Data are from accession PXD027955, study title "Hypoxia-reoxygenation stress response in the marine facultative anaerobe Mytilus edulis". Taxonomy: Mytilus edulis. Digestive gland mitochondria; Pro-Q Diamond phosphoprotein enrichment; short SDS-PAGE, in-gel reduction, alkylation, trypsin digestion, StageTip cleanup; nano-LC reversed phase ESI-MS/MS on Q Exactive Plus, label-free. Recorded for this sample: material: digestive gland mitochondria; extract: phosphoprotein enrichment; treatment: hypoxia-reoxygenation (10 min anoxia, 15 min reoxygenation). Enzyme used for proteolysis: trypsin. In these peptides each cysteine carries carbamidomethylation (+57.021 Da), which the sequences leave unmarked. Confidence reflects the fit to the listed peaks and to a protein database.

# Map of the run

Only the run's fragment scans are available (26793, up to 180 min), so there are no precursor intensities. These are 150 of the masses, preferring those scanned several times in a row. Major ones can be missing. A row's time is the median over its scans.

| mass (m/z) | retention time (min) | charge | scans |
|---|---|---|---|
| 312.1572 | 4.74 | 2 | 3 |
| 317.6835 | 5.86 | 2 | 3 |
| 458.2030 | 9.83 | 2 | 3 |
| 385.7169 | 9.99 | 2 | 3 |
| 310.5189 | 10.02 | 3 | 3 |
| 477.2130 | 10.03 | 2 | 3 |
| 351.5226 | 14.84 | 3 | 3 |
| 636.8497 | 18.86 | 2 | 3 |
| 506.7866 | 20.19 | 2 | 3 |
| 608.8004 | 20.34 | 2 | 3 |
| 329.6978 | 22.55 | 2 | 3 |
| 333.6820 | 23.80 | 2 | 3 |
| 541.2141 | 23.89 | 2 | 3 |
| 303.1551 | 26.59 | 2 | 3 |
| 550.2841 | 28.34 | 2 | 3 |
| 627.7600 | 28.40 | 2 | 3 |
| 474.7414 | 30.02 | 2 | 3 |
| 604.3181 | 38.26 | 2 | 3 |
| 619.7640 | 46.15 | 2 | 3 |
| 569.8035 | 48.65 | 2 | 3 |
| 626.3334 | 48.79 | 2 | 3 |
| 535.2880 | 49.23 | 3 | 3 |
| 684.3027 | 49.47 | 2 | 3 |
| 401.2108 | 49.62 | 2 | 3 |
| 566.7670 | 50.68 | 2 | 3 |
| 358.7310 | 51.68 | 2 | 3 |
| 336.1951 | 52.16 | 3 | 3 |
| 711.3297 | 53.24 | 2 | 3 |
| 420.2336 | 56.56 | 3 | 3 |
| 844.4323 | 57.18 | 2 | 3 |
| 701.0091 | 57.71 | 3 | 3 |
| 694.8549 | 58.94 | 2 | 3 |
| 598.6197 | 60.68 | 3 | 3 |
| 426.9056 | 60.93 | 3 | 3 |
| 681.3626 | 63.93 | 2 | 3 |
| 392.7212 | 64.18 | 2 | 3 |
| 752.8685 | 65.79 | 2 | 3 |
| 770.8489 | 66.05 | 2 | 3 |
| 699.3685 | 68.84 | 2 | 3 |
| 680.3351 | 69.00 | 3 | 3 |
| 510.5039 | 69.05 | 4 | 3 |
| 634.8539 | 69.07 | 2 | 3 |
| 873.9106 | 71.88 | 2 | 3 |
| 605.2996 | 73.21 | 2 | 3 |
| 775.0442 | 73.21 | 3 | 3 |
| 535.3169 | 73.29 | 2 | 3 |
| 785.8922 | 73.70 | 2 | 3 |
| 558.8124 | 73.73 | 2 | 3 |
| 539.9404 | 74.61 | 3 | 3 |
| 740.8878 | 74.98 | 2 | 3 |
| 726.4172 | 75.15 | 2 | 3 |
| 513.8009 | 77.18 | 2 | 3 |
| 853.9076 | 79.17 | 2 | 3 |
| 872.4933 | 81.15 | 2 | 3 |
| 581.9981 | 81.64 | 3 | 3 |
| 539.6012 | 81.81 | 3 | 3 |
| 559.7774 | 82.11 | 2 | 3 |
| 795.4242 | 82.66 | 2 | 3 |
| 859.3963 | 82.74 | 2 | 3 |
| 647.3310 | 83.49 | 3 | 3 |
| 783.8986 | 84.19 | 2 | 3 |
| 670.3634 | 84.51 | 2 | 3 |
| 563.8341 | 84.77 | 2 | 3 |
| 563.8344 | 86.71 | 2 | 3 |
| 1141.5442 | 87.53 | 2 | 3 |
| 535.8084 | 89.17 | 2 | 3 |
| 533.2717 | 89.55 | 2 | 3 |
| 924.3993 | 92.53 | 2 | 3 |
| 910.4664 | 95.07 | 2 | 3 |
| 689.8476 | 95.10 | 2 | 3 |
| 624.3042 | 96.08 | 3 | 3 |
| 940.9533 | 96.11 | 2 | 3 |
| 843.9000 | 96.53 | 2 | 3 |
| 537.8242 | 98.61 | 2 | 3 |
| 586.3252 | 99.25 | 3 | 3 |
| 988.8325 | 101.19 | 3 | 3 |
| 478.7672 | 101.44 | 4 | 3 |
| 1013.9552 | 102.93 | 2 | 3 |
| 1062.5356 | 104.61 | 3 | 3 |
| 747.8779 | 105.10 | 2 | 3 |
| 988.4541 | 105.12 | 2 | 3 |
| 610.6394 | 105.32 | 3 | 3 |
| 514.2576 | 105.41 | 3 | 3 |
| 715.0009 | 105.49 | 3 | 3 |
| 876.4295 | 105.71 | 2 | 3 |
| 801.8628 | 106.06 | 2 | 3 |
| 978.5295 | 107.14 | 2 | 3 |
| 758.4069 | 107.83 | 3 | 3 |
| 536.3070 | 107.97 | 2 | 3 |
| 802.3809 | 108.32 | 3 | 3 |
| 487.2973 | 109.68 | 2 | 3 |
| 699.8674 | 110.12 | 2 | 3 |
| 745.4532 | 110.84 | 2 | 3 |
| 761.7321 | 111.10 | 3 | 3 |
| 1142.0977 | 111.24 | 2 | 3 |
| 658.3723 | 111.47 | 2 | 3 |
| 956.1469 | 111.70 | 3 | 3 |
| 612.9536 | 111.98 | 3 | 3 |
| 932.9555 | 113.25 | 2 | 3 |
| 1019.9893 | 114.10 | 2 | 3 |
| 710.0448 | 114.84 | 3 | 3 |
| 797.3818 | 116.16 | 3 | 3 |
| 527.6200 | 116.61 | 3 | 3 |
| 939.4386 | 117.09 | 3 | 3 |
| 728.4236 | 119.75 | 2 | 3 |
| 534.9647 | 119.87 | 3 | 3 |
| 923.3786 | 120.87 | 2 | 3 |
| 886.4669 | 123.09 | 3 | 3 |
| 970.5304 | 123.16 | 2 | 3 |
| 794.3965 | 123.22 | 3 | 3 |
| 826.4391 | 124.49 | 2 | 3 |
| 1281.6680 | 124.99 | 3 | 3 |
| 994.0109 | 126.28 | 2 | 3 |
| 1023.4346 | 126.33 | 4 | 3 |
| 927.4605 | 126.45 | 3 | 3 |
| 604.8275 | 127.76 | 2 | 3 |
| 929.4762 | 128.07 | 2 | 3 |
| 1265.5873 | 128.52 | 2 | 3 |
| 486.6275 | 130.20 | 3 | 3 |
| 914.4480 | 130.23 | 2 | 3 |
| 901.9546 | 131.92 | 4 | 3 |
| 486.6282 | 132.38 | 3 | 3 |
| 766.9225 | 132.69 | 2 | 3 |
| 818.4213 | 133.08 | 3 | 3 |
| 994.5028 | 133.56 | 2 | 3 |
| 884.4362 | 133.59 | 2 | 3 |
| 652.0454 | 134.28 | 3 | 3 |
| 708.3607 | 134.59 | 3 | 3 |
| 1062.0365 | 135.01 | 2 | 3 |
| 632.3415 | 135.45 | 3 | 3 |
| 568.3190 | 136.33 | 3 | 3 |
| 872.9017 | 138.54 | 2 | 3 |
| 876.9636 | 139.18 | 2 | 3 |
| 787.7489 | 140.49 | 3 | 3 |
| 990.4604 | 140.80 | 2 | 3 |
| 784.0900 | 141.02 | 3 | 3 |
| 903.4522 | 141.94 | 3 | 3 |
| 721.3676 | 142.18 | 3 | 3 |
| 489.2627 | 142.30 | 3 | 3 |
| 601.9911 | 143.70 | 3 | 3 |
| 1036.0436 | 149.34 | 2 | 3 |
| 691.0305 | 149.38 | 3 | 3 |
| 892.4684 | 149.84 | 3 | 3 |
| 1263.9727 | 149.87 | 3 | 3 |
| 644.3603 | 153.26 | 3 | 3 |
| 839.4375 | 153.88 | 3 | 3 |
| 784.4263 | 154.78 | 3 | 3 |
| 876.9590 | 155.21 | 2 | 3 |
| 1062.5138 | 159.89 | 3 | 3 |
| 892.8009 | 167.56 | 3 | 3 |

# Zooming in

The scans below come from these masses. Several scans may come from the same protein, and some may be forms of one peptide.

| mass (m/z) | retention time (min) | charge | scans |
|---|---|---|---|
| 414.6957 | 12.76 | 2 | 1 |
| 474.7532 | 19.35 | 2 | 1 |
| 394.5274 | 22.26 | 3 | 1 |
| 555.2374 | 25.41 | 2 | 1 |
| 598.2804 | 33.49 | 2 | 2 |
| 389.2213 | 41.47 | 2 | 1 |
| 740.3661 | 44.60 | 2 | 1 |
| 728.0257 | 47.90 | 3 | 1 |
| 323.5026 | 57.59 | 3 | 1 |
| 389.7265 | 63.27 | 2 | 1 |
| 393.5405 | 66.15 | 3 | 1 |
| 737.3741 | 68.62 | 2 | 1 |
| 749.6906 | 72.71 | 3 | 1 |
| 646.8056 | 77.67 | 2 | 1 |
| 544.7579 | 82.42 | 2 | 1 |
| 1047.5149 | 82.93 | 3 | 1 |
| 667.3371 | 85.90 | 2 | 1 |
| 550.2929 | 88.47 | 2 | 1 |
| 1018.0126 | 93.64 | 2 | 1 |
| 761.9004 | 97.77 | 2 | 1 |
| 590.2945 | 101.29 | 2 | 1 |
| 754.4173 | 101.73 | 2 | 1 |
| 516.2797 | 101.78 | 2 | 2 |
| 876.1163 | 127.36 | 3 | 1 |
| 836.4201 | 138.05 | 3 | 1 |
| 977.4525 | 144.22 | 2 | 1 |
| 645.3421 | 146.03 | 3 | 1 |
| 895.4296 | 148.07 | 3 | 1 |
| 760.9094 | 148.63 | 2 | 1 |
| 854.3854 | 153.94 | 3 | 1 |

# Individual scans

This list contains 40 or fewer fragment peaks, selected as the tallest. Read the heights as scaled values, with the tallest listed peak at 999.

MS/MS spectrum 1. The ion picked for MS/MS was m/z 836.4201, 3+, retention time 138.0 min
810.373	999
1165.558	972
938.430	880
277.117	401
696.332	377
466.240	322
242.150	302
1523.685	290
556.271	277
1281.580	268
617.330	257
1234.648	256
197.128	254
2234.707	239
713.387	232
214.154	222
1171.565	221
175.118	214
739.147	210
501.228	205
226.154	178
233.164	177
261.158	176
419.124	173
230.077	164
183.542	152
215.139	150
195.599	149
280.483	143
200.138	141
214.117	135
Rank 1: QIFEVLPGVGWDNLQNTEQYR at M+1, 0.45; alternatively QLFEVLPGVGWDNLQNTEQYR at M+1, 0.45
Source protein: MACPF domain-containing protein (MEDL_29514, A0A8S3SBE6)
Identified fragments (top candidate):
175.118 y1+
214.117 int. GVG
214.154 a2+
230.077 int. DN
233.164 int. IF-CO
242.150 b2+
261.158 int. IF
277.117 int. FE
466.240 y3+
617.330 b5+
696.332 y5+
713.387 b6-NH3+
810.373 y6+
938.430 y7+
1165.558 y9+
1523.685 y12+

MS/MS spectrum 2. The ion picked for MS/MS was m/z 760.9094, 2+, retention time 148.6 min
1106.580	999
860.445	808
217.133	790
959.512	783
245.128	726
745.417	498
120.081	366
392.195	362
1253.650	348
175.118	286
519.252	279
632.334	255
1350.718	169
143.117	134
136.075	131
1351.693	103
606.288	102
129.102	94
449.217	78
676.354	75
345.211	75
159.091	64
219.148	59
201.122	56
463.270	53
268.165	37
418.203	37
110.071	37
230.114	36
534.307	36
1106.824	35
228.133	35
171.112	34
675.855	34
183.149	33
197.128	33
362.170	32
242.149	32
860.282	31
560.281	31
Rank 1: GLPFFVDLLTQDR, 0.99
Source protein: CTNND2 (MEDL_69376, A0A8S3VNP9)
Identified fragments:
120.081 imm(F)
143.117 a2+
171.112 b2+
175.118 y1+
217.133 int. PF-CO
230.114 int. TQ
245.128 int. PF
268.165 b3+
362.170 int. FVD
392.195 int. PFF
418.203 y3+
519.252 y4+
606.288 int. PFFVD
632.334 y5+
675.855 y11++
745.417 y6+
860.445 y7+
959.512 y8+
1106.580 y9+
1253.650 y10+

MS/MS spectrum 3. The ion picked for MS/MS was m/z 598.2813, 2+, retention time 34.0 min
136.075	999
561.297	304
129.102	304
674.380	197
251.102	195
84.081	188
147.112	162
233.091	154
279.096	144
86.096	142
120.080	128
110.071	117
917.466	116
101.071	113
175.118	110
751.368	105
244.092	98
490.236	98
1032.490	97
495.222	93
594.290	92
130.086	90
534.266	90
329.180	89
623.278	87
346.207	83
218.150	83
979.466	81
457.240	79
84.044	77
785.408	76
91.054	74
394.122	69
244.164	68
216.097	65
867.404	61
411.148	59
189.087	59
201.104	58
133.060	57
Rank 1: YDDQLSQQAK, 0.99
Source protein: ATAD3A_B (MEDL_49140, A0A8S3TS71)
Identified fragments:
84.044 imm(Q-NH3)
84.081 imm(K-NH3)
86.096 imm(L/I)
101.071 imm(Q)
129.102 y1-H2O+
130.086 y1-NH3+
136.075 imm(Y)
147.112 y1+
216.097 int. SQ
218.150 y2+
244.092 int. DQ
251.102 a2+
279.096 b2+
329.180 y3-NH3+
346.207 y3+
394.122 b3+
457.240 y4-NH3+
561.297 y5+
674.380 y6+
785.408 y7-NH3+
917.466 y8+
1032.490 y9+

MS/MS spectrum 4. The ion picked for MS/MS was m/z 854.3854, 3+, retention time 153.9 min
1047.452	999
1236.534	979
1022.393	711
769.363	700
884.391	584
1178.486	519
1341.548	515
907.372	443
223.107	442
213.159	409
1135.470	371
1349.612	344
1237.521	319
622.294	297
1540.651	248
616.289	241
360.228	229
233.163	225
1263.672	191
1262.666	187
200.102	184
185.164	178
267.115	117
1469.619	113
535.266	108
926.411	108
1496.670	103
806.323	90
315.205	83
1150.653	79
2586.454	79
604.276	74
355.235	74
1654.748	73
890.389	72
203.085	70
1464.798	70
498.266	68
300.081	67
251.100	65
Rank 1: SYDDSVQLLAQYMYDFSCLSR, 0.99
Source protein: Glycogen [starch] synthase (MEDL_19582, A0A8S3RBC4)
Identified fragments:
200.102 int. AQ
223.107 a2+
251.100 b2+
355.235 int. QLL
535.266 y4+
604.276 y5-H2O+
622.294 y5+
769.363 y6+
884.391 y7+
890.389 b8-H2O+
1047.452 y8+
1178.486 y9+
1341.548 y10+
1469.619 y11+
1496.670 b13-H2O+
1540.651 y12+

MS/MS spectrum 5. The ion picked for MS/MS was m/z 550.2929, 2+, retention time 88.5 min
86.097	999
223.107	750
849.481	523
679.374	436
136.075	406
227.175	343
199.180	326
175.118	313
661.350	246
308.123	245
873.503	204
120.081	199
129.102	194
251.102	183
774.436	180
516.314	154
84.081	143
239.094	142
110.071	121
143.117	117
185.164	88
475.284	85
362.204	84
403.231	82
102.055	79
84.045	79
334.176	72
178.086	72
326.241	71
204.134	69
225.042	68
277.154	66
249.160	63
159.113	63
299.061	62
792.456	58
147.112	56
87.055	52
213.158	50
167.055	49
Rank 1: SYGIYIIDR, 0.99
Source protein: Glycogen [starch] synthase (MEDL_19582, A0A8S3RBC4)
Identified fragments:
86.097 imm(L/I)
136.075 imm(Y)
175.118 y1+
223.107 a2+
249.160 int. IY-CO
251.102 b2+
277.154 int. IY
308.123 b3+
334.176 int. YGI
403.231 y3+
516.314 y4+
679.374 y5+
792.456 y6+
849.481 y7+
Apparently also in the isolation window: ILVIGELGTGK, charge 2, m/z 550.34; its peaks: y1+ 147.112, y2+ 204.134, b2+ 227.175, b3+ 326.241, y4+ 362.204, y5+ 475.284, y7+ 661.350, y8+ 774.436, y9+ 873.503

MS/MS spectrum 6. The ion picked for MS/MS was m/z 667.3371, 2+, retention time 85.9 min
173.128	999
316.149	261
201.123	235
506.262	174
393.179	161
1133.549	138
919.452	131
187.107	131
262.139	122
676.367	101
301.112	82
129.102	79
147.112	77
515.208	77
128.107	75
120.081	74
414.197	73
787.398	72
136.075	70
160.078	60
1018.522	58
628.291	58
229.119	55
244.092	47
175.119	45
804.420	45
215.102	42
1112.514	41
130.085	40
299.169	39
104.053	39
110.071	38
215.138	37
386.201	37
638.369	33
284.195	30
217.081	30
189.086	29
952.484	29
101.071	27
Rank 1: SIDVDQGIIMDK, 0.99
Source protein: Uncharacterized protein (MEDL_51380, A0A8S3UDI1)
Identified fragments:
101.071 imm(Q)
104.053 imm(M)
129.102 y1-H2O+
130.085 y1-NH3+
147.112 y1+
173.128 a2+
187.107 int. DV-CO
201.123 b2+
215.102 int. DV
229.119 int. ID
244.092 int. DQ
262.139 y2+
284.195 int. GII
299.169 int. QGI
301.112 int. DQG
316.149 b3+
393.179 y3+
414.197 int. DQGI
506.262 y4+
676.367 y6+
787.398 y7-NH3+
804.420 y7+
919.452 y8+
1018.522 y9+
1133.549 y10+

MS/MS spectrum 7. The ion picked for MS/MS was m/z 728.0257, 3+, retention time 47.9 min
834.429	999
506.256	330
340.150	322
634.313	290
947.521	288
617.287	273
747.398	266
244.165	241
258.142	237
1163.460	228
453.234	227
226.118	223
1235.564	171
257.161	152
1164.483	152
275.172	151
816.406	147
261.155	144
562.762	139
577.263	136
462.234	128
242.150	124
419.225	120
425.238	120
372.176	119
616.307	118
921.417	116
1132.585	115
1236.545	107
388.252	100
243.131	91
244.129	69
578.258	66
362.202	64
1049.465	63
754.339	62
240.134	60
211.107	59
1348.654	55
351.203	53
Rank 1: ADKFDKESEGQISLQSGTNK, 0.99
Source protein: Calponin (MEDL_50332, A0A8S3TXL1)
Identified fragments:
240.134 int. KE-H2O
242.150 int. QI
244.129 y2-NH3+
258.142 int. KE
261.155 y2+
362.202 y3+
419.225 y4+
462.234 b4+
506.256 y5+
577.263 b5+
616.307 y6-H2O+
617.287 y6-NH3+
634.313 y6+
747.398 y7+
816.406 y8-H2O+
834.429 y8+
921.417 b8+
947.521 y9+
1132.585 y11+
1235.564 b11+
1348.654 b12+

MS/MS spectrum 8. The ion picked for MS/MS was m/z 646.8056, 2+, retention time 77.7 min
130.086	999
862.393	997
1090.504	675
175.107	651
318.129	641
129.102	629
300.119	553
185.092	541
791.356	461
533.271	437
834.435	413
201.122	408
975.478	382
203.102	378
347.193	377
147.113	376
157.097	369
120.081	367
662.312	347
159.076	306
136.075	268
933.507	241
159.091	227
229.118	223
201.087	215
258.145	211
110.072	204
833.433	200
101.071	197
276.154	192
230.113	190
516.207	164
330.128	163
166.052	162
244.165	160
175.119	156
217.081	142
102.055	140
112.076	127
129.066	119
Rank 1: TTDLAEEWAEK, 0.99
Source protein: Calponin (MEDL_50332, A0A8S3TXL1)
Identified fragments:
102.055 imm(E)
129.102 y1-H2O+
130.086 y1-NH3+
147.113 y1+
159.091 imm(W)
175.107 a2+
185.092 b2-H2O+
201.087 int. AE
201.122 int. DL-CO
203.102 b2+
217.081 int. TD
229.118 int. DL
258.145 y2-H2O+
276.154 y2+
300.119 b3-H2O+
318.129 b3+
330.128 int. AEE
347.193 y3+
516.207 int. AEEW
533.271 y4+
662.312 y5+
791.356 y6+
862.393 y7+
975.478 y8+
1090.504 y9+

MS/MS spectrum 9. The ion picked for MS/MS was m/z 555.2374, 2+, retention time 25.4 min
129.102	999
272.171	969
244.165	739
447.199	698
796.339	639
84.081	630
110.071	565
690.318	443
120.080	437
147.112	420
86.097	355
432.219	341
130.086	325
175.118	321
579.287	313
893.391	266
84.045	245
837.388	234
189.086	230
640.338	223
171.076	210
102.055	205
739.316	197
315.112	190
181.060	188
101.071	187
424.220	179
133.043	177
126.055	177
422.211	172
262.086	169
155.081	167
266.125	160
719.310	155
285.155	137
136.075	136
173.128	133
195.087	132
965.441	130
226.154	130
Rank 1: ESPGCFGGGNK, 0.99
Source protein: CTNND2 (MEDL_69376, A0A8S3VNP9)
Identified fragments:
84.045 imm(E-H2O)
84.081 imm(K-NH3)
102.055 a1+
120.080 imm(F)
129.102 y1-H2O+
130.086 y1-NH3+
133.043 imm(C(cam))
147.112 y1+
189.086 a2+
315.112 int. PGC
432.219 y5+
447.199 y9++
579.287 y6+
739.316 y7+
796.339 y8+
893.391 y9+

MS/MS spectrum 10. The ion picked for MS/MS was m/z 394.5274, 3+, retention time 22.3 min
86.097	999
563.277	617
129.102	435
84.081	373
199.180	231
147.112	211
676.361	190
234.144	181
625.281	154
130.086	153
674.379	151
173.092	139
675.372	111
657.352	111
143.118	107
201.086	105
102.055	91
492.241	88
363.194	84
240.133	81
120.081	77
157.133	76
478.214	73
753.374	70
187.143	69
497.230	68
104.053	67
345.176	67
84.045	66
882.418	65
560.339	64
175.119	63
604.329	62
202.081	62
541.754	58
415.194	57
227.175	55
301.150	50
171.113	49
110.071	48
Rank 1: VAEEKFDESK, 0.99
Source protein: SH3GL (MEDL_37061, A0A8S3STT7)
Identified fragments:
84.045 imm(E-H2O)
84.081 imm(K-NH3)
102.055 imm(E)
120.081 imm(F)
129.102 y1-H2O+
130.086 y1-NH3+
143.118 a2+
147.112 y1+
171.113 b2+
173.092 y3-H2O++
234.144 y2+
345.176 y3-H2O+
478.214 y4+
497.230 y8-H2O++
541.754 y9++
625.281 y5+
753.374 y6+
882.418 y7+

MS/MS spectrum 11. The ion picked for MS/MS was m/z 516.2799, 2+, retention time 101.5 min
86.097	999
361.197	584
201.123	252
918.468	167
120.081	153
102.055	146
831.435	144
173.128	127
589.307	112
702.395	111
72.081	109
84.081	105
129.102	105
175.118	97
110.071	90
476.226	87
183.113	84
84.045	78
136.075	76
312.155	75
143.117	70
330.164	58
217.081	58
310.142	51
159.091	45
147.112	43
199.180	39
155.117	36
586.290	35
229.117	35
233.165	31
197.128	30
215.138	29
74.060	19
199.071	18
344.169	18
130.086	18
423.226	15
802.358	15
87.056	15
Rank 1: LSELLDWR, 0.99
Source protein: Glycogen [starch] synthase (MEDL_19582, A0A8S3RBC4)
Identified fragments:
84.045 imm(E-H2O)
86.097 imm(L/I)
102.055 imm(E)
159.091 imm(W)
173.128 a2+
175.118 y1+
183.113 b2-H2O+
199.071 int. SE-H2O
201.123 b2+
217.081 int. SE
229.117 int. LD
312.155 b3-H2O+
330.164 b3+
344.169 y2-NH3+
361.197 y2+
476.226 y3+
589.307 y4+
702.395 y5+
831.435 y6+
918.468 y7+

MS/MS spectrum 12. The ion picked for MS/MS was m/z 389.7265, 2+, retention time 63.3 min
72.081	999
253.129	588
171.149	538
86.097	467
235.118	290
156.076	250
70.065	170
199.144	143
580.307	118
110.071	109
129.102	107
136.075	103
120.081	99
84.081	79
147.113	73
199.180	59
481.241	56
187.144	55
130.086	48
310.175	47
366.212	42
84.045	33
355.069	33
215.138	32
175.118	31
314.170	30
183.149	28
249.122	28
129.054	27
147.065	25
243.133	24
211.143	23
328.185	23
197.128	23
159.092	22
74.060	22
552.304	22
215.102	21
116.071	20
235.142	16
Rank 1: VVVDLPH, 0.99
Source protein: SH3GL (MEDL_37061, A0A8S3STT7)
Identified fragments:
70.065 imm(P)
72.081 imm(V)
86.097 imm(L/I)
110.071 imm(H)
156.076 y1+
171.149 a2+
183.149 int. LP-CO
199.144 b2+
211.143 int. LP
215.102 int. VD
235.118 y2-H2O+
253.129 y2+
314.170 int. VVD
328.185 int. VDL
366.212 y3+
481.241 y4+
580.307 y5+

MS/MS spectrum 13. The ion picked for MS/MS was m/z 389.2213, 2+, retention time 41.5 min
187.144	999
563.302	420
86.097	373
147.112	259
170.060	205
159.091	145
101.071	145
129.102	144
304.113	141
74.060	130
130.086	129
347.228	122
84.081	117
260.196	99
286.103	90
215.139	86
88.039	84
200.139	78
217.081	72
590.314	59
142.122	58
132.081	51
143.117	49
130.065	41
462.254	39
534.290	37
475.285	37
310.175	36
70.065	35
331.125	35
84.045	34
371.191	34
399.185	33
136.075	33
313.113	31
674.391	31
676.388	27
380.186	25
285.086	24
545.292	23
Rank 1: TITDSLK, 0.95
Source protein: Uncharacterized protein (MEDL_51380, A0A8S3UDI1)
Identified fragments:
74.060 a1+
84.081 imm(K-NH3)
86.097 imm(L/I)
88.039 imm(D)
129.102 y1-H2O+
130.086 y1-NH3+
147.112 y1+
187.144 a2+
215.139 b2+
217.081 int. TD
260.196 y2+
286.103 int. TDS-H2O
304.113 int. TDS
347.228 y3+
462.254 y4+
545.292 y5-H2O+
563.302 y5+
676.388 y6+

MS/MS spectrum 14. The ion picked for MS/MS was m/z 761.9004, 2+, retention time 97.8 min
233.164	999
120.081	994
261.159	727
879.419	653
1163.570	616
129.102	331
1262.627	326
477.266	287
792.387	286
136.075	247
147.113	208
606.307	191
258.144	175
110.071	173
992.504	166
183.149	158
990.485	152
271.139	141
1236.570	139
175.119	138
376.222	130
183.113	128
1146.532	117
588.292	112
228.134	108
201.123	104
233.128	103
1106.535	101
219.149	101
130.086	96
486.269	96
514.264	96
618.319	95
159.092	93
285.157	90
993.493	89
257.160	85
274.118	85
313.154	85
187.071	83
Rank 1: LFVGNLSWETTQK, 0.99
Source protein: HNRNPABD (MEDL_62503, A0A8S3V7K9)
Identified fragments:
120.081 imm(F)
129.102 y1-H2O+
130.086 y1-NH3+
147.113 y1+
159.092 imm(W)
183.113 int. LS-H2O
201.123 int. LS
228.134 int. NL
233.164 a2+
257.160 y2-H2O+
258.144 y2-NH3+
261.159 b2+
271.139 int. VGN
274.118 int. SW
285.157 int. GNL
376.222 y3+
477.266 y4+
514.264 b5-NH3+
588.292 y5-H2O+
606.307 y5+
792.387 y6+
879.419 y7+
992.504 y8+
1106.535 y9+
1146.532 y10-NH3+
1163.570 y10+
1262.627 y11+

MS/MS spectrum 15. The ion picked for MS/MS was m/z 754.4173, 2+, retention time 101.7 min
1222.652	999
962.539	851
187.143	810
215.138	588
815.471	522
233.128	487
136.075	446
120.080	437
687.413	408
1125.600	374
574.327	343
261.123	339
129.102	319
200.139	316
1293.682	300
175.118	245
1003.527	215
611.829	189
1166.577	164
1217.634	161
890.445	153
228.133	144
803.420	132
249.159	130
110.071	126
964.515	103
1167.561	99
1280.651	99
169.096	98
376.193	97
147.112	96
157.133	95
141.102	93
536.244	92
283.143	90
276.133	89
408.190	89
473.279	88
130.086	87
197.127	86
Rank 1: unknown

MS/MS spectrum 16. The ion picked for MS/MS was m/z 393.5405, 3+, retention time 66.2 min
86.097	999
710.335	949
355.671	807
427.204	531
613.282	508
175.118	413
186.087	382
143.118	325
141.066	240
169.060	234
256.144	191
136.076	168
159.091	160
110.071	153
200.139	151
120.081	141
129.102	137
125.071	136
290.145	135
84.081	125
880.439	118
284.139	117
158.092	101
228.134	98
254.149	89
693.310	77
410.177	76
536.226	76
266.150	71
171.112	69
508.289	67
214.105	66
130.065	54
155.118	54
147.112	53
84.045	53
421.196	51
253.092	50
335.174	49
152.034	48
Rank 1: ANIGIPWHDR, 0.99
Source protein: Glycogen [starch] synthase (MEDL_19582, A0A8S3RBC4)
Identified fragments:
86.097 imm(L/I)
110.071 imm(H)
143.118 int. IG-CO
158.092 a2+
159.091 imm(W)
169.060 b2-NH3+
171.112 int. IG
175.118 y1+
186.087 b2+
200.139 int. NI-CO
214.105 y3++
228.134 int. NI
253.092 int. HD
256.144 int. PW-CO
284.139 int. PW
290.145 y2+
355.671 y5++
410.177 y3-NH3+
421.196 int. PWH
427.204 y3+
536.226 int. PWHD
613.282 y4+
693.310 y5-NH3+
710.335 y5+
880.439 y7+

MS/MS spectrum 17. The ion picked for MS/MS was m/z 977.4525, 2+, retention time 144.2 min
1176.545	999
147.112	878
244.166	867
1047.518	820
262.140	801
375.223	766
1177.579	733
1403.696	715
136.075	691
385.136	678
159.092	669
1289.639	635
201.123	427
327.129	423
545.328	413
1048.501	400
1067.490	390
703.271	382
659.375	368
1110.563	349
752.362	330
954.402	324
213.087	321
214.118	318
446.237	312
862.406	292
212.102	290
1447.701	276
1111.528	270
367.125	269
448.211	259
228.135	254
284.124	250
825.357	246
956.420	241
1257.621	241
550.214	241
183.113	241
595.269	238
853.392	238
Rank 1: EGTDFNLEDCINAVIDK at M+1, 0.99
Source protein: Secreted protein (MEDL_61916, A0A8S3V7Z4)
Identified fragments:
147.112 y1+
228.135 int. NL
262.140 y2+
375.223 y3+
385.136 b4-H2O+
545.328 y5+
550.214 b5+
659.375 y6+
1047.518 y9+
1176.545 y10+
1289.639 y11+
1403.696 y12+

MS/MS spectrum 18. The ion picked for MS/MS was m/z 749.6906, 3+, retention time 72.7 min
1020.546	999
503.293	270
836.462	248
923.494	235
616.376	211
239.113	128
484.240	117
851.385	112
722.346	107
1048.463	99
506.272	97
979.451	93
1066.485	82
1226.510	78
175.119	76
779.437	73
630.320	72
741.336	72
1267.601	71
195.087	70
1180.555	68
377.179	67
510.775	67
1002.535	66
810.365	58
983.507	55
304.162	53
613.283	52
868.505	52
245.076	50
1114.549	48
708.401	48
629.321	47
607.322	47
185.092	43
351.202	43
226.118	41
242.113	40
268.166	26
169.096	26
Rank 1: THPGITN(+0.98)EQSCPSGYIGLASR at M+1, 0.90
Source protein: Uncharacterized protein (MEDL_51380, A0A8S3UDI1)
Identified fragments:
175.119 y1+
185.092 int. PS
239.113 b2+
242.113 int. PSG
245.076 int. N(+0.98)E
268.166 int. PGI
304.162 b6++
484.240 int. PGITN(+0.98)
503.293 y5+
506.272 b5+
510.775 y10++
607.322 b6+
613.283 int. PGITN(+0.98)E
616.376 y6+
722.346 b7+
779.437 y7+
836.462 y8+
851.385 b8+
923.494 y9+
979.451 b9+
1002.535 y10-H2O+
1020.546 y10+
1048.463 b10-H2O+
1066.485 b10+
1226.510 b11+
1267.601 y12+

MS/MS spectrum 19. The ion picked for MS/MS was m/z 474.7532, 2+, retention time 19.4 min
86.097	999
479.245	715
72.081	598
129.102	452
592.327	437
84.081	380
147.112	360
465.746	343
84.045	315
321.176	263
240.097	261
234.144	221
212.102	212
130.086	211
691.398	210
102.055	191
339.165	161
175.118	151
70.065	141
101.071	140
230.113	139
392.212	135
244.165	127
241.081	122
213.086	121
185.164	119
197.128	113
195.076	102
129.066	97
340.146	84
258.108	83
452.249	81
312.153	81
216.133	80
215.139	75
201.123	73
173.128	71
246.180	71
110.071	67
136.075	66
Rank 1: QEVISASSK, 0.99
Source protein: Small ribosomal subunit protein RACK1 (MEDL_12380, A0A8S3QRJ7)
Identified fragments:
72.081 imm(V)
84.045 imm(E-H2O)
84.081 imm(K-NH3)
86.097 imm(L/I)
101.071 a1+
102.055 imm(E)
129.102 y1-H2O+
130.086 y1-NH3+
147.112 y1+
173.128 int. IS-CO
201.123 int. IS
216.133 y2-H2O+
230.113 a2+
234.144 y2+
240.097 b2-H2O+
241.081 b2-NH3+
258.108 b2+
321.176 y3+
339.165 b3-H2O+
340.146 b3-NH3+
392.212 y4+
452.249 b4-H2O+
465.746 precursor-H2O++
479.245 y5+
592.327 y6+
691.398 y7+

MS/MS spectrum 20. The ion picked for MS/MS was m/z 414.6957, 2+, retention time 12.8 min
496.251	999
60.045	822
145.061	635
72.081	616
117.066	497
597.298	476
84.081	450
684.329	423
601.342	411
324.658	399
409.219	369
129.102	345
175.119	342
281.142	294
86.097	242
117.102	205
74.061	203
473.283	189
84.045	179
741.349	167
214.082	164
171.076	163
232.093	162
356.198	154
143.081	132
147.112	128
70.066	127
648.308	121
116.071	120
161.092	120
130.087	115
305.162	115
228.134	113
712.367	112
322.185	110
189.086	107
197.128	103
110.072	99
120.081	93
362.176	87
Rank 1: SGSTSSFR, 0.99
Source protein: ATP synthase subunit a (ATP6, Q00224)
Identified fragments:
60.045 a1+
74.061 imm(T)
117.066 a2+
120.081 imm(F)
145.061 b2+
161.092 int. ST-CO
171.076 int. ST-H2O
175.119 y1+
189.086 int. ST
214.082 b3-H2O+
232.093 b3+
305.162 y2-NH3+
322.185 y2+
362.176 y7-H2O++
409.219 y3+
496.251 y4+
597.298 y5+
684.329 y6+
741.349 y7+

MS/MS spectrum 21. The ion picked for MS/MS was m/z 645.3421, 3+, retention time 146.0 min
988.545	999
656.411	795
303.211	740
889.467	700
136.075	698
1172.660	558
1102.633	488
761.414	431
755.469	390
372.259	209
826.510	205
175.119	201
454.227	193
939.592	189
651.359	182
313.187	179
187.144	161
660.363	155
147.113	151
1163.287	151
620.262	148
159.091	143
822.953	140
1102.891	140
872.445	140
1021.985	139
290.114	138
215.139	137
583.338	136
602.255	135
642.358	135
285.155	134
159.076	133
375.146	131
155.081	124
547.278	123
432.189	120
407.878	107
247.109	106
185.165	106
Rank 1: SAMETLQALVQTLEDKR at M+1, 0.95
Source protein: SH3GL (MEDL_37061, A0A8S3STT7)
Identified fragments:
159.076 b2+
175.119 y1+
187.144 int. TL-CO
215.139 int. TL
290.114 b3+
303.211 y2+
313.187 int. LQA
547.278 y4+
642.358 y5-H2O+
660.363 y5+
761.414 y6+
872.445 y7-NH3+
889.467 y7+
988.545 y8+
1172.660 y10+

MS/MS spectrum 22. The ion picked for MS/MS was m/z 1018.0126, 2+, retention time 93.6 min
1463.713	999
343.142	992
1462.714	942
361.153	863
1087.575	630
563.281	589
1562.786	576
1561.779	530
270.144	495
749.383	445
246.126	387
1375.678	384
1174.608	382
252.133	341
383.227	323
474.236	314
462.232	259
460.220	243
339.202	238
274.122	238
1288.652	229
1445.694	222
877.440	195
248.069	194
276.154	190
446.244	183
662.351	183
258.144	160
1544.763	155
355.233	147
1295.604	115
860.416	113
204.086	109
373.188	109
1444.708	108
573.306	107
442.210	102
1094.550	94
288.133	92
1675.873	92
Rank 1: LSCIVSSNSPIQSVTWEK, 0.99
Source protein: Uncharacterized protein (MEDL_51380, A0A8S3UDI1)
Identified fragments:
246.126 int. CI-CO
248.069 int. SC
258.144 y2-H2O+
274.122 int. CI
276.154 y2+
288.133 int. TW
339.202 int. PIQ
343.142 b3-H2O+
361.153 b3+
373.188 int. CIV
446.244 a4+
460.220 int. SCIV
462.232 y3+
474.236 b4+
563.281 y4+
573.306 b5+
662.351 y5+
749.383 y6+
860.416 y7-NH3+
877.440 y7+
1087.575 y9+
1174.608 y10+
1288.652 y11+
1375.678 y12+
1444.708 y13-H2O+
1445.694 y13-NH3+
1462.714 y13+
1463.713 y13+ 13C
1544.763 y14-NH3+
1561.779 y14+
1562.786 y14+ 13C

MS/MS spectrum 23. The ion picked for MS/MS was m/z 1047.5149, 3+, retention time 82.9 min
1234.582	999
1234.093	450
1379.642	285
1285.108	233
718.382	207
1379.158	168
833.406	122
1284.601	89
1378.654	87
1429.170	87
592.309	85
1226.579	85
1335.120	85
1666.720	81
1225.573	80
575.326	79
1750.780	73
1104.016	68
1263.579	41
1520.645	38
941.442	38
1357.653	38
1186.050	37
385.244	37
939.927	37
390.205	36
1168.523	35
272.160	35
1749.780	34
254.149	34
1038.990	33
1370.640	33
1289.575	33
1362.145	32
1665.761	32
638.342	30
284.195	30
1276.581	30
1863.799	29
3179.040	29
Rank 1: IGLTSTTPYNTLGRPQGSQGYDDNTISAGR, 0.90
Source protein: CTNND2 (MEDL_69376, A0A8S3VNP9)
Identified fragments:
254.149 int. GLT-H2O
272.160 int. GLT
284.195 b3+
385.244 b4+
390.205 y4+
718.382 y7+
833.406 y8+
939.927 y18++
1104.016 y21++
1168.523 y11+
1225.573 y23-NH3++
1234.093 y23++
1284.601 y24++
1285.108 y24++ 13C
1335.120 y25++
1378.654 y26++
1379.158 y26++ 13C
1429.170 y27++
1665.761 y16+

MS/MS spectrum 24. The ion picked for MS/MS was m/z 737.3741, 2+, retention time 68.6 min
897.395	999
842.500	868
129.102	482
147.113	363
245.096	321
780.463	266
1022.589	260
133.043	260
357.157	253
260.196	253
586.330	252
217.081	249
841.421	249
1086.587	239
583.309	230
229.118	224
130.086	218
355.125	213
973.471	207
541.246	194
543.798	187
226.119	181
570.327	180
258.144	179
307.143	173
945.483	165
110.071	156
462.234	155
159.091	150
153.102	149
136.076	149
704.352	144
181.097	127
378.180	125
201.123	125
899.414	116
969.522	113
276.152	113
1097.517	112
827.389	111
Rank 1: LDEFKHELWEK, 0.99
Source protein: Glycogen [starch] synthase (MEDL_19582, A0A8S3RBC4)
Identified fragments:
110.071 imm(H)
129.102 y1-H2O+
130.086 y1-NH3+
147.113 y1+
159.091 imm(W)
201.123 a2+
229.118 b2+
258.144 y2-H2O+
276.152 y2+
462.234 y3+
704.352 y5+
841.421 y6+
899.414 b7+
969.522 y7+
Apparently also in the isolation window: TDCSLPMQYACK, charge 2, m/z 737.31; its peaks: b2+ 217.081, y2+ 307.143, y3+ 378.180, y4+ 541.246, y7+ 897.395, y9+ 1097.517

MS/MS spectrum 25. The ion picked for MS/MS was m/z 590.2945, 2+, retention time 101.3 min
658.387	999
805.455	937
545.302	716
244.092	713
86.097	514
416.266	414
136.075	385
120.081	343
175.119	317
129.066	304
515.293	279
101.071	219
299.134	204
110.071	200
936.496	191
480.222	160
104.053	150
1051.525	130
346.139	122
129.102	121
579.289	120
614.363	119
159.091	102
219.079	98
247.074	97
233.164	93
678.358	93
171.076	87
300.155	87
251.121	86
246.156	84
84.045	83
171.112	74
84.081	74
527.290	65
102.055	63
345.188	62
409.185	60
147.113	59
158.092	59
Rank 1: GADMFIEGLAR, 0.99
Source protein: Glycogen [starch] synthase (MEDL_19582, A0A8S3RBC4)
Identified fragments:
84.045 imm(E-H2O)
86.097 imm(L/I)
101.071 a2+
102.055 imm(E)
104.053 imm(M)
120.081 imm(F)
129.066 b2+
158.092 y1-NH3+
175.119 y1+
219.079 int. DM-CO
244.092 b3+
246.156 y2+
247.074 int. DM
300.155 int. IEG
527.290 y5-H2O+
545.302 y5+
658.387 y6+
805.455 y7+
936.496 y8+
1051.525 y9+
Apparently also in the isolation window: IGIEITDSPYVVASM(+15.99)R, charge 3, m/z 589.64; its peaks: b2+ 171.112, y3+ 409.185, y4+ 480.222, y5+ 579.289, y6+ 678.358

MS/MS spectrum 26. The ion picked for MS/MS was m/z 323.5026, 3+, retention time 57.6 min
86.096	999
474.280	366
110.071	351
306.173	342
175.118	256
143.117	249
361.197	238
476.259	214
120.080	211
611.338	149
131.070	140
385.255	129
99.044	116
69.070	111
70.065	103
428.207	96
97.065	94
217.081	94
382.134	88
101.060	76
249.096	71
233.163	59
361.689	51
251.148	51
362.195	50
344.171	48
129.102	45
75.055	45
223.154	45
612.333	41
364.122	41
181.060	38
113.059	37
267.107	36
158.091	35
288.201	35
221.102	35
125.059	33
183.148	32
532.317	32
Rank 1: HEDLIWR, 0.85
Source protein: Uncharacterized protein (MEDL_12612, A0A8S3QTY9)
Identified fragments:
86.096 imm(L/I)
110.071 imm(H)
158.091 y1-NH3+
175.118 y1+
249.096 b2-H2O+
267.107 b2+
344.171 y2-NH3+
361.197 y2+
364.122 b3-H2O+
382.134 b3+
474.280 y3+

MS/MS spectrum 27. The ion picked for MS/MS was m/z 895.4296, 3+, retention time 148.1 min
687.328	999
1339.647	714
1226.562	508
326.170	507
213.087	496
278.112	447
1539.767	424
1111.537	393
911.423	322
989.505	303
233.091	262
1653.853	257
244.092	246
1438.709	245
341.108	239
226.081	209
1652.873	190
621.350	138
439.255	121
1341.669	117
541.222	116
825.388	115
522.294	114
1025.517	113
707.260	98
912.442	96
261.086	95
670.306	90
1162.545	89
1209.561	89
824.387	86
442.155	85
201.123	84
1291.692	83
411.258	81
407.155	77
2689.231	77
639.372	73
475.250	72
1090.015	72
Rank 1: YNENDAPDLLTVIDSLSHPDDNVK, 0.99
Source protein: CTNND2 (MEDL_69376, A0A8S3VNP9)
Identified fragments:
201.123 int. TV
213.087 int. PD
226.081 int. NE-H2O
244.092 int. NE
261.086 b2-NH3+
278.112 b2+
326.170 int. PDL
407.155 b3+
439.255 int. PDLL
442.155 int. PDDN
475.250 y4+
541.222 int. PDDNV
639.372 int. PDLLTV
670.306 y6-NH3+
687.328 y6+
707.260 b6+
824.387 y7+
911.423 y8+
989.505 y18++
1111.537 y10+
1226.562 y11+
1339.647 y12+
1438.709 y13+
1539.767 y14+

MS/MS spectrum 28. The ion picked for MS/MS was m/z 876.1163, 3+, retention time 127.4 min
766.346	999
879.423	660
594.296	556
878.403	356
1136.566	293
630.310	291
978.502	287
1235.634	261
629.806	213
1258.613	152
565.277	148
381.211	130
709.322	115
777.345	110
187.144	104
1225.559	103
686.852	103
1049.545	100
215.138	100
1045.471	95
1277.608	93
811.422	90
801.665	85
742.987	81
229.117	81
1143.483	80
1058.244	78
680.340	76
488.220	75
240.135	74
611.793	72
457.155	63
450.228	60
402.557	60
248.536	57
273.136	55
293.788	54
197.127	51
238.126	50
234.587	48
Rank 1: YRGSTPDTPSLTIVSAVLGDAGQYR at M+2, 0.99
Source protein: Uncharacterized protein (MEDL_51380, A0A8S3UDI1)
Identified fragments:
187.144 int. LT-CO
197.127 int. LT-H2O
215.138 int. LT
488.220 b9++
565.277 b5+
594.296 y5+
629.806 b12-H2O++
630.310 b12-NH3++
686.852 b13-NH3++
709.322 y6+
766.346 y7+
777.345 b7+
878.403 b8+
879.423 y8+
978.502 y9+
1045.471 b10-NH3+
1049.545 y10+
1136.566 y11+
1235.634 y12+
1258.613 b12-H2O+

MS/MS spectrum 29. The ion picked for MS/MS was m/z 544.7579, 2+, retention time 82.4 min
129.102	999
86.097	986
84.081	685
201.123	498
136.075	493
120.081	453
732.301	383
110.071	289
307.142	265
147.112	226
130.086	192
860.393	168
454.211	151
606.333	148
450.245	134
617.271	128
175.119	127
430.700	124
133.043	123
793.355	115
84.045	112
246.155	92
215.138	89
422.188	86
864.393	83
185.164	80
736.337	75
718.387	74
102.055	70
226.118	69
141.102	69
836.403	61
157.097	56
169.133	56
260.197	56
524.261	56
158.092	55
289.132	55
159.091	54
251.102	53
Rank 1: DLKDYFCK, 0.99
Source protein: HNRNPABD (MEDL_62503, A0A8S3V7K9)
Identified fragments:
84.081 imm(K-NH3)
86.097 imm(L/I)
120.081 imm(F)
129.102 y1-H2O+
130.086 y1-NH3+
133.043 imm(C(cam))
136.075 imm(Y)
147.112 y1+
201.123 a2+
289.132 y2-H2O+
307.142 y2+
422.188 y6-NH3++
430.700 y6++
454.211 y3+
617.271 y4+
732.301 y5+
860.393 y6+

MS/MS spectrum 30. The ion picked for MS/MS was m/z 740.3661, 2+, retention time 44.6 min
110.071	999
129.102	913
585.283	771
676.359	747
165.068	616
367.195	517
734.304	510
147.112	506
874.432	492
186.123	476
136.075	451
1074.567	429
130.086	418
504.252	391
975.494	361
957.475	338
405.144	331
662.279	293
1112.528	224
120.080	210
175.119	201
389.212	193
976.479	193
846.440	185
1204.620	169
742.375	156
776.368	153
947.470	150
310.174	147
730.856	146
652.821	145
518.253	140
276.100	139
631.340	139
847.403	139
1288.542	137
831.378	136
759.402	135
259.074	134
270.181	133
Rank 1: M(+15.99)QETTLQLENQK at M+1, 0.99
Source protein: ATAD3A_B (MEDL_49140, A0A8S3TS71)
Identified fragments:
129.102 y1-H2O+
130.086 y1-NH3+
147.112 y1+
259.074 b2-NH3+
276.100 b2+
389.212 y3+
405.144 b3+
518.253 y4+
631.340 y5+
730.856 precursor-H2O++
742.375 y6-NH3+
759.402 y6+
1074.567 y9+

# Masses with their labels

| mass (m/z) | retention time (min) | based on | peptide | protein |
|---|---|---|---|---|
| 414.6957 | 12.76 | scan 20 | SGSTSSFR | ATP6 |
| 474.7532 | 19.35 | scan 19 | QEVISASSK | Small ribosomal subunit protein RACK1 (A0A8S3QRJ7) |
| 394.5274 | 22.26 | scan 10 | VAEEKFDESK | SH3GL (A0A8S3STT7) |
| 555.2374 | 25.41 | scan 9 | ESPGCFGGGNK | CTNND2 (A0A8S3VNP9) |
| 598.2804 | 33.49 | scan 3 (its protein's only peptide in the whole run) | YDDQLSQQAK | ATAD3A_B (A0A8S3TS71) (rests on one peptide) |
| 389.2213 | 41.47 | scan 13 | TITDSLK | Uncharacterized protein (A0A8S3UDI1) |
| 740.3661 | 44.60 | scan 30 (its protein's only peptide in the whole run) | M(+15.99)QETTLQLENQK at M+1 | ATAD3A_B (A0A8S3TS71) (rests on one peptide) |
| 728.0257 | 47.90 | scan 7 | ADKFDKESEGQISLQSGTNK | Calponin (A0A8S3TXL1) |
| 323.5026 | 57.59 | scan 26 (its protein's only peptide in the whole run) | HEDLIWR | Uncharacterized protein (A0A8S3QTY9) (rests on one peptide) |
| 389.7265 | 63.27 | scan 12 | VVVDLPH | SH3GL (A0A8S3STT7) |
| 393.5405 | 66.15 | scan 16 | ANIGIPWHDR | Glycogen [starch] synthase (A0A8S3RBC4) |
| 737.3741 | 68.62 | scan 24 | LDEFKHELWEK | Glycogen [starch] synthase (A0A8S3RBC4) |
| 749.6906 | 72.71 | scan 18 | THPGITN(+0.98)EQSCPSGYIGLASR at M+1 | Uncharacterized protein (A0A8S3UDI1) |
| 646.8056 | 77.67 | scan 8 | TTDLAEEWAEK | Calponin (A0A8S3TXL1) |
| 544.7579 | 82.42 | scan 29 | DLKDYFCK | HNRNPABD (A0A8S3V7K9) |
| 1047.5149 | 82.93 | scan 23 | IGLTSTTPYNTLGRPQGSQGYDDNTISAGR | CTNND2 (A0A8S3VNP9) |
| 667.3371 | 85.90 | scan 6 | SIDVDQGIIMDK | Uncharacterized protein (A0A8S3UDI1) |
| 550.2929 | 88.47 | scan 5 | SYGIYIIDR | Glycogen [starch] synthase (A0A8S3RBC4) |
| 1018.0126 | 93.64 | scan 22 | LSCIVSSNSPIQSVTWEK | Uncharacterized protein (A0A8S3UDI1) |
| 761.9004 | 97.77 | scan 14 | LFVGNLSWETTQK | HNRNPABD (A0A8S3V7K9) |
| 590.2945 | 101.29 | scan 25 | GADMFIEGLAR | Glycogen [starch] synthase (A0A8S3RBC4) |
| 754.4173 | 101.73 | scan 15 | unassigned | - |
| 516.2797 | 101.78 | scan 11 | LSELLDWR | Glycogen [starch] synthase (A0A8S3RBC4) |
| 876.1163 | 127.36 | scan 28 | YRGSTPDTPSLTIVSAVLGDAGQYR at M+2 | Uncharacterized protein (A0A8S3UDI1) |
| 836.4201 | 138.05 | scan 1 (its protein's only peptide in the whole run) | QIFEVLPGVGWDNLQNTEQYR at M+1 (I or L uncertain) | MACPF domain-containing protein (A0A8S3SBE6) (rests on one peptide) |
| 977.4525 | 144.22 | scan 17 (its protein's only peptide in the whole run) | EGTDFNLEDCINAVIDK at M+1 | Secreted protein (A0A8S3V7Z4) (rests on one peptide) |
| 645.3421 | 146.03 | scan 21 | SAMETLQALVQTLEDKR at M+1 | SH3GL (A0A8S3STT7) |
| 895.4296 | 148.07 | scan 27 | YNENDAPDLLTVIDSLSHPDDNVK | CTNND2 (A0A8S3VNP9) |
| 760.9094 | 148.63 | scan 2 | GLPFFVDLLTQDR | CTNND2 (A0A8S3VNP9) |
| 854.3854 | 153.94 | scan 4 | SYDDSVQLLAQYMYDFSCLSR | Glycogen [starch] synthase (A0A8S3RBC4) |

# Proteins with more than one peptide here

- Scans 2, 9, 23 and 27: 4 peptides of CTNND2 (MEDL_69376, A0A8S3VNP9). These scans cover residues 36-59, 302-312, 398-410 and 520-549 of its 690 residues.
- Scans 3 and 30: 2 peptides of ATAD3A_B (MEDL_49140, A0A8S3TS71). These scans cover residues 75-86 and 136-145 of its 815 residues.
- Scans 4, 5, 11, 16, 24 and 25: 6 peptides of Glycogen [starch] synthase (MEDL_19582, A0A8S3RBC4). These scans cover residues 95-115, 309-319, 518-526, 530-550 and 563-570 of its 652 residues.
- Scans 6, 13, 18, 22 and 28: 5 peptides of Uncharacterized protein (MEDL_51380, A0A8S3UDI1). These scans cover residues 112-136, 518-535, 708-719, 965-985 and 1178-1184 of its 1690 residues.
- Scans 7 and 8: 2 peptides of Calponin (MEDL_50332, A0A8S3TXL1). These scans cover residues 14-33 and 134-144 of its 165 residues.
- Scans 10, 12 and 21: 3 peptides of SH3GL (MEDL_37061, A0A8S3STT7). These scans cover residues 195-204, 238-254 and 365-371 of its 371 residues.
- Scans 14 and 29: 2 peptides of HNRNPABD (MEDL_62503, A0A8S3V7K9). These scans cover residues 52-72 of its 590 residues.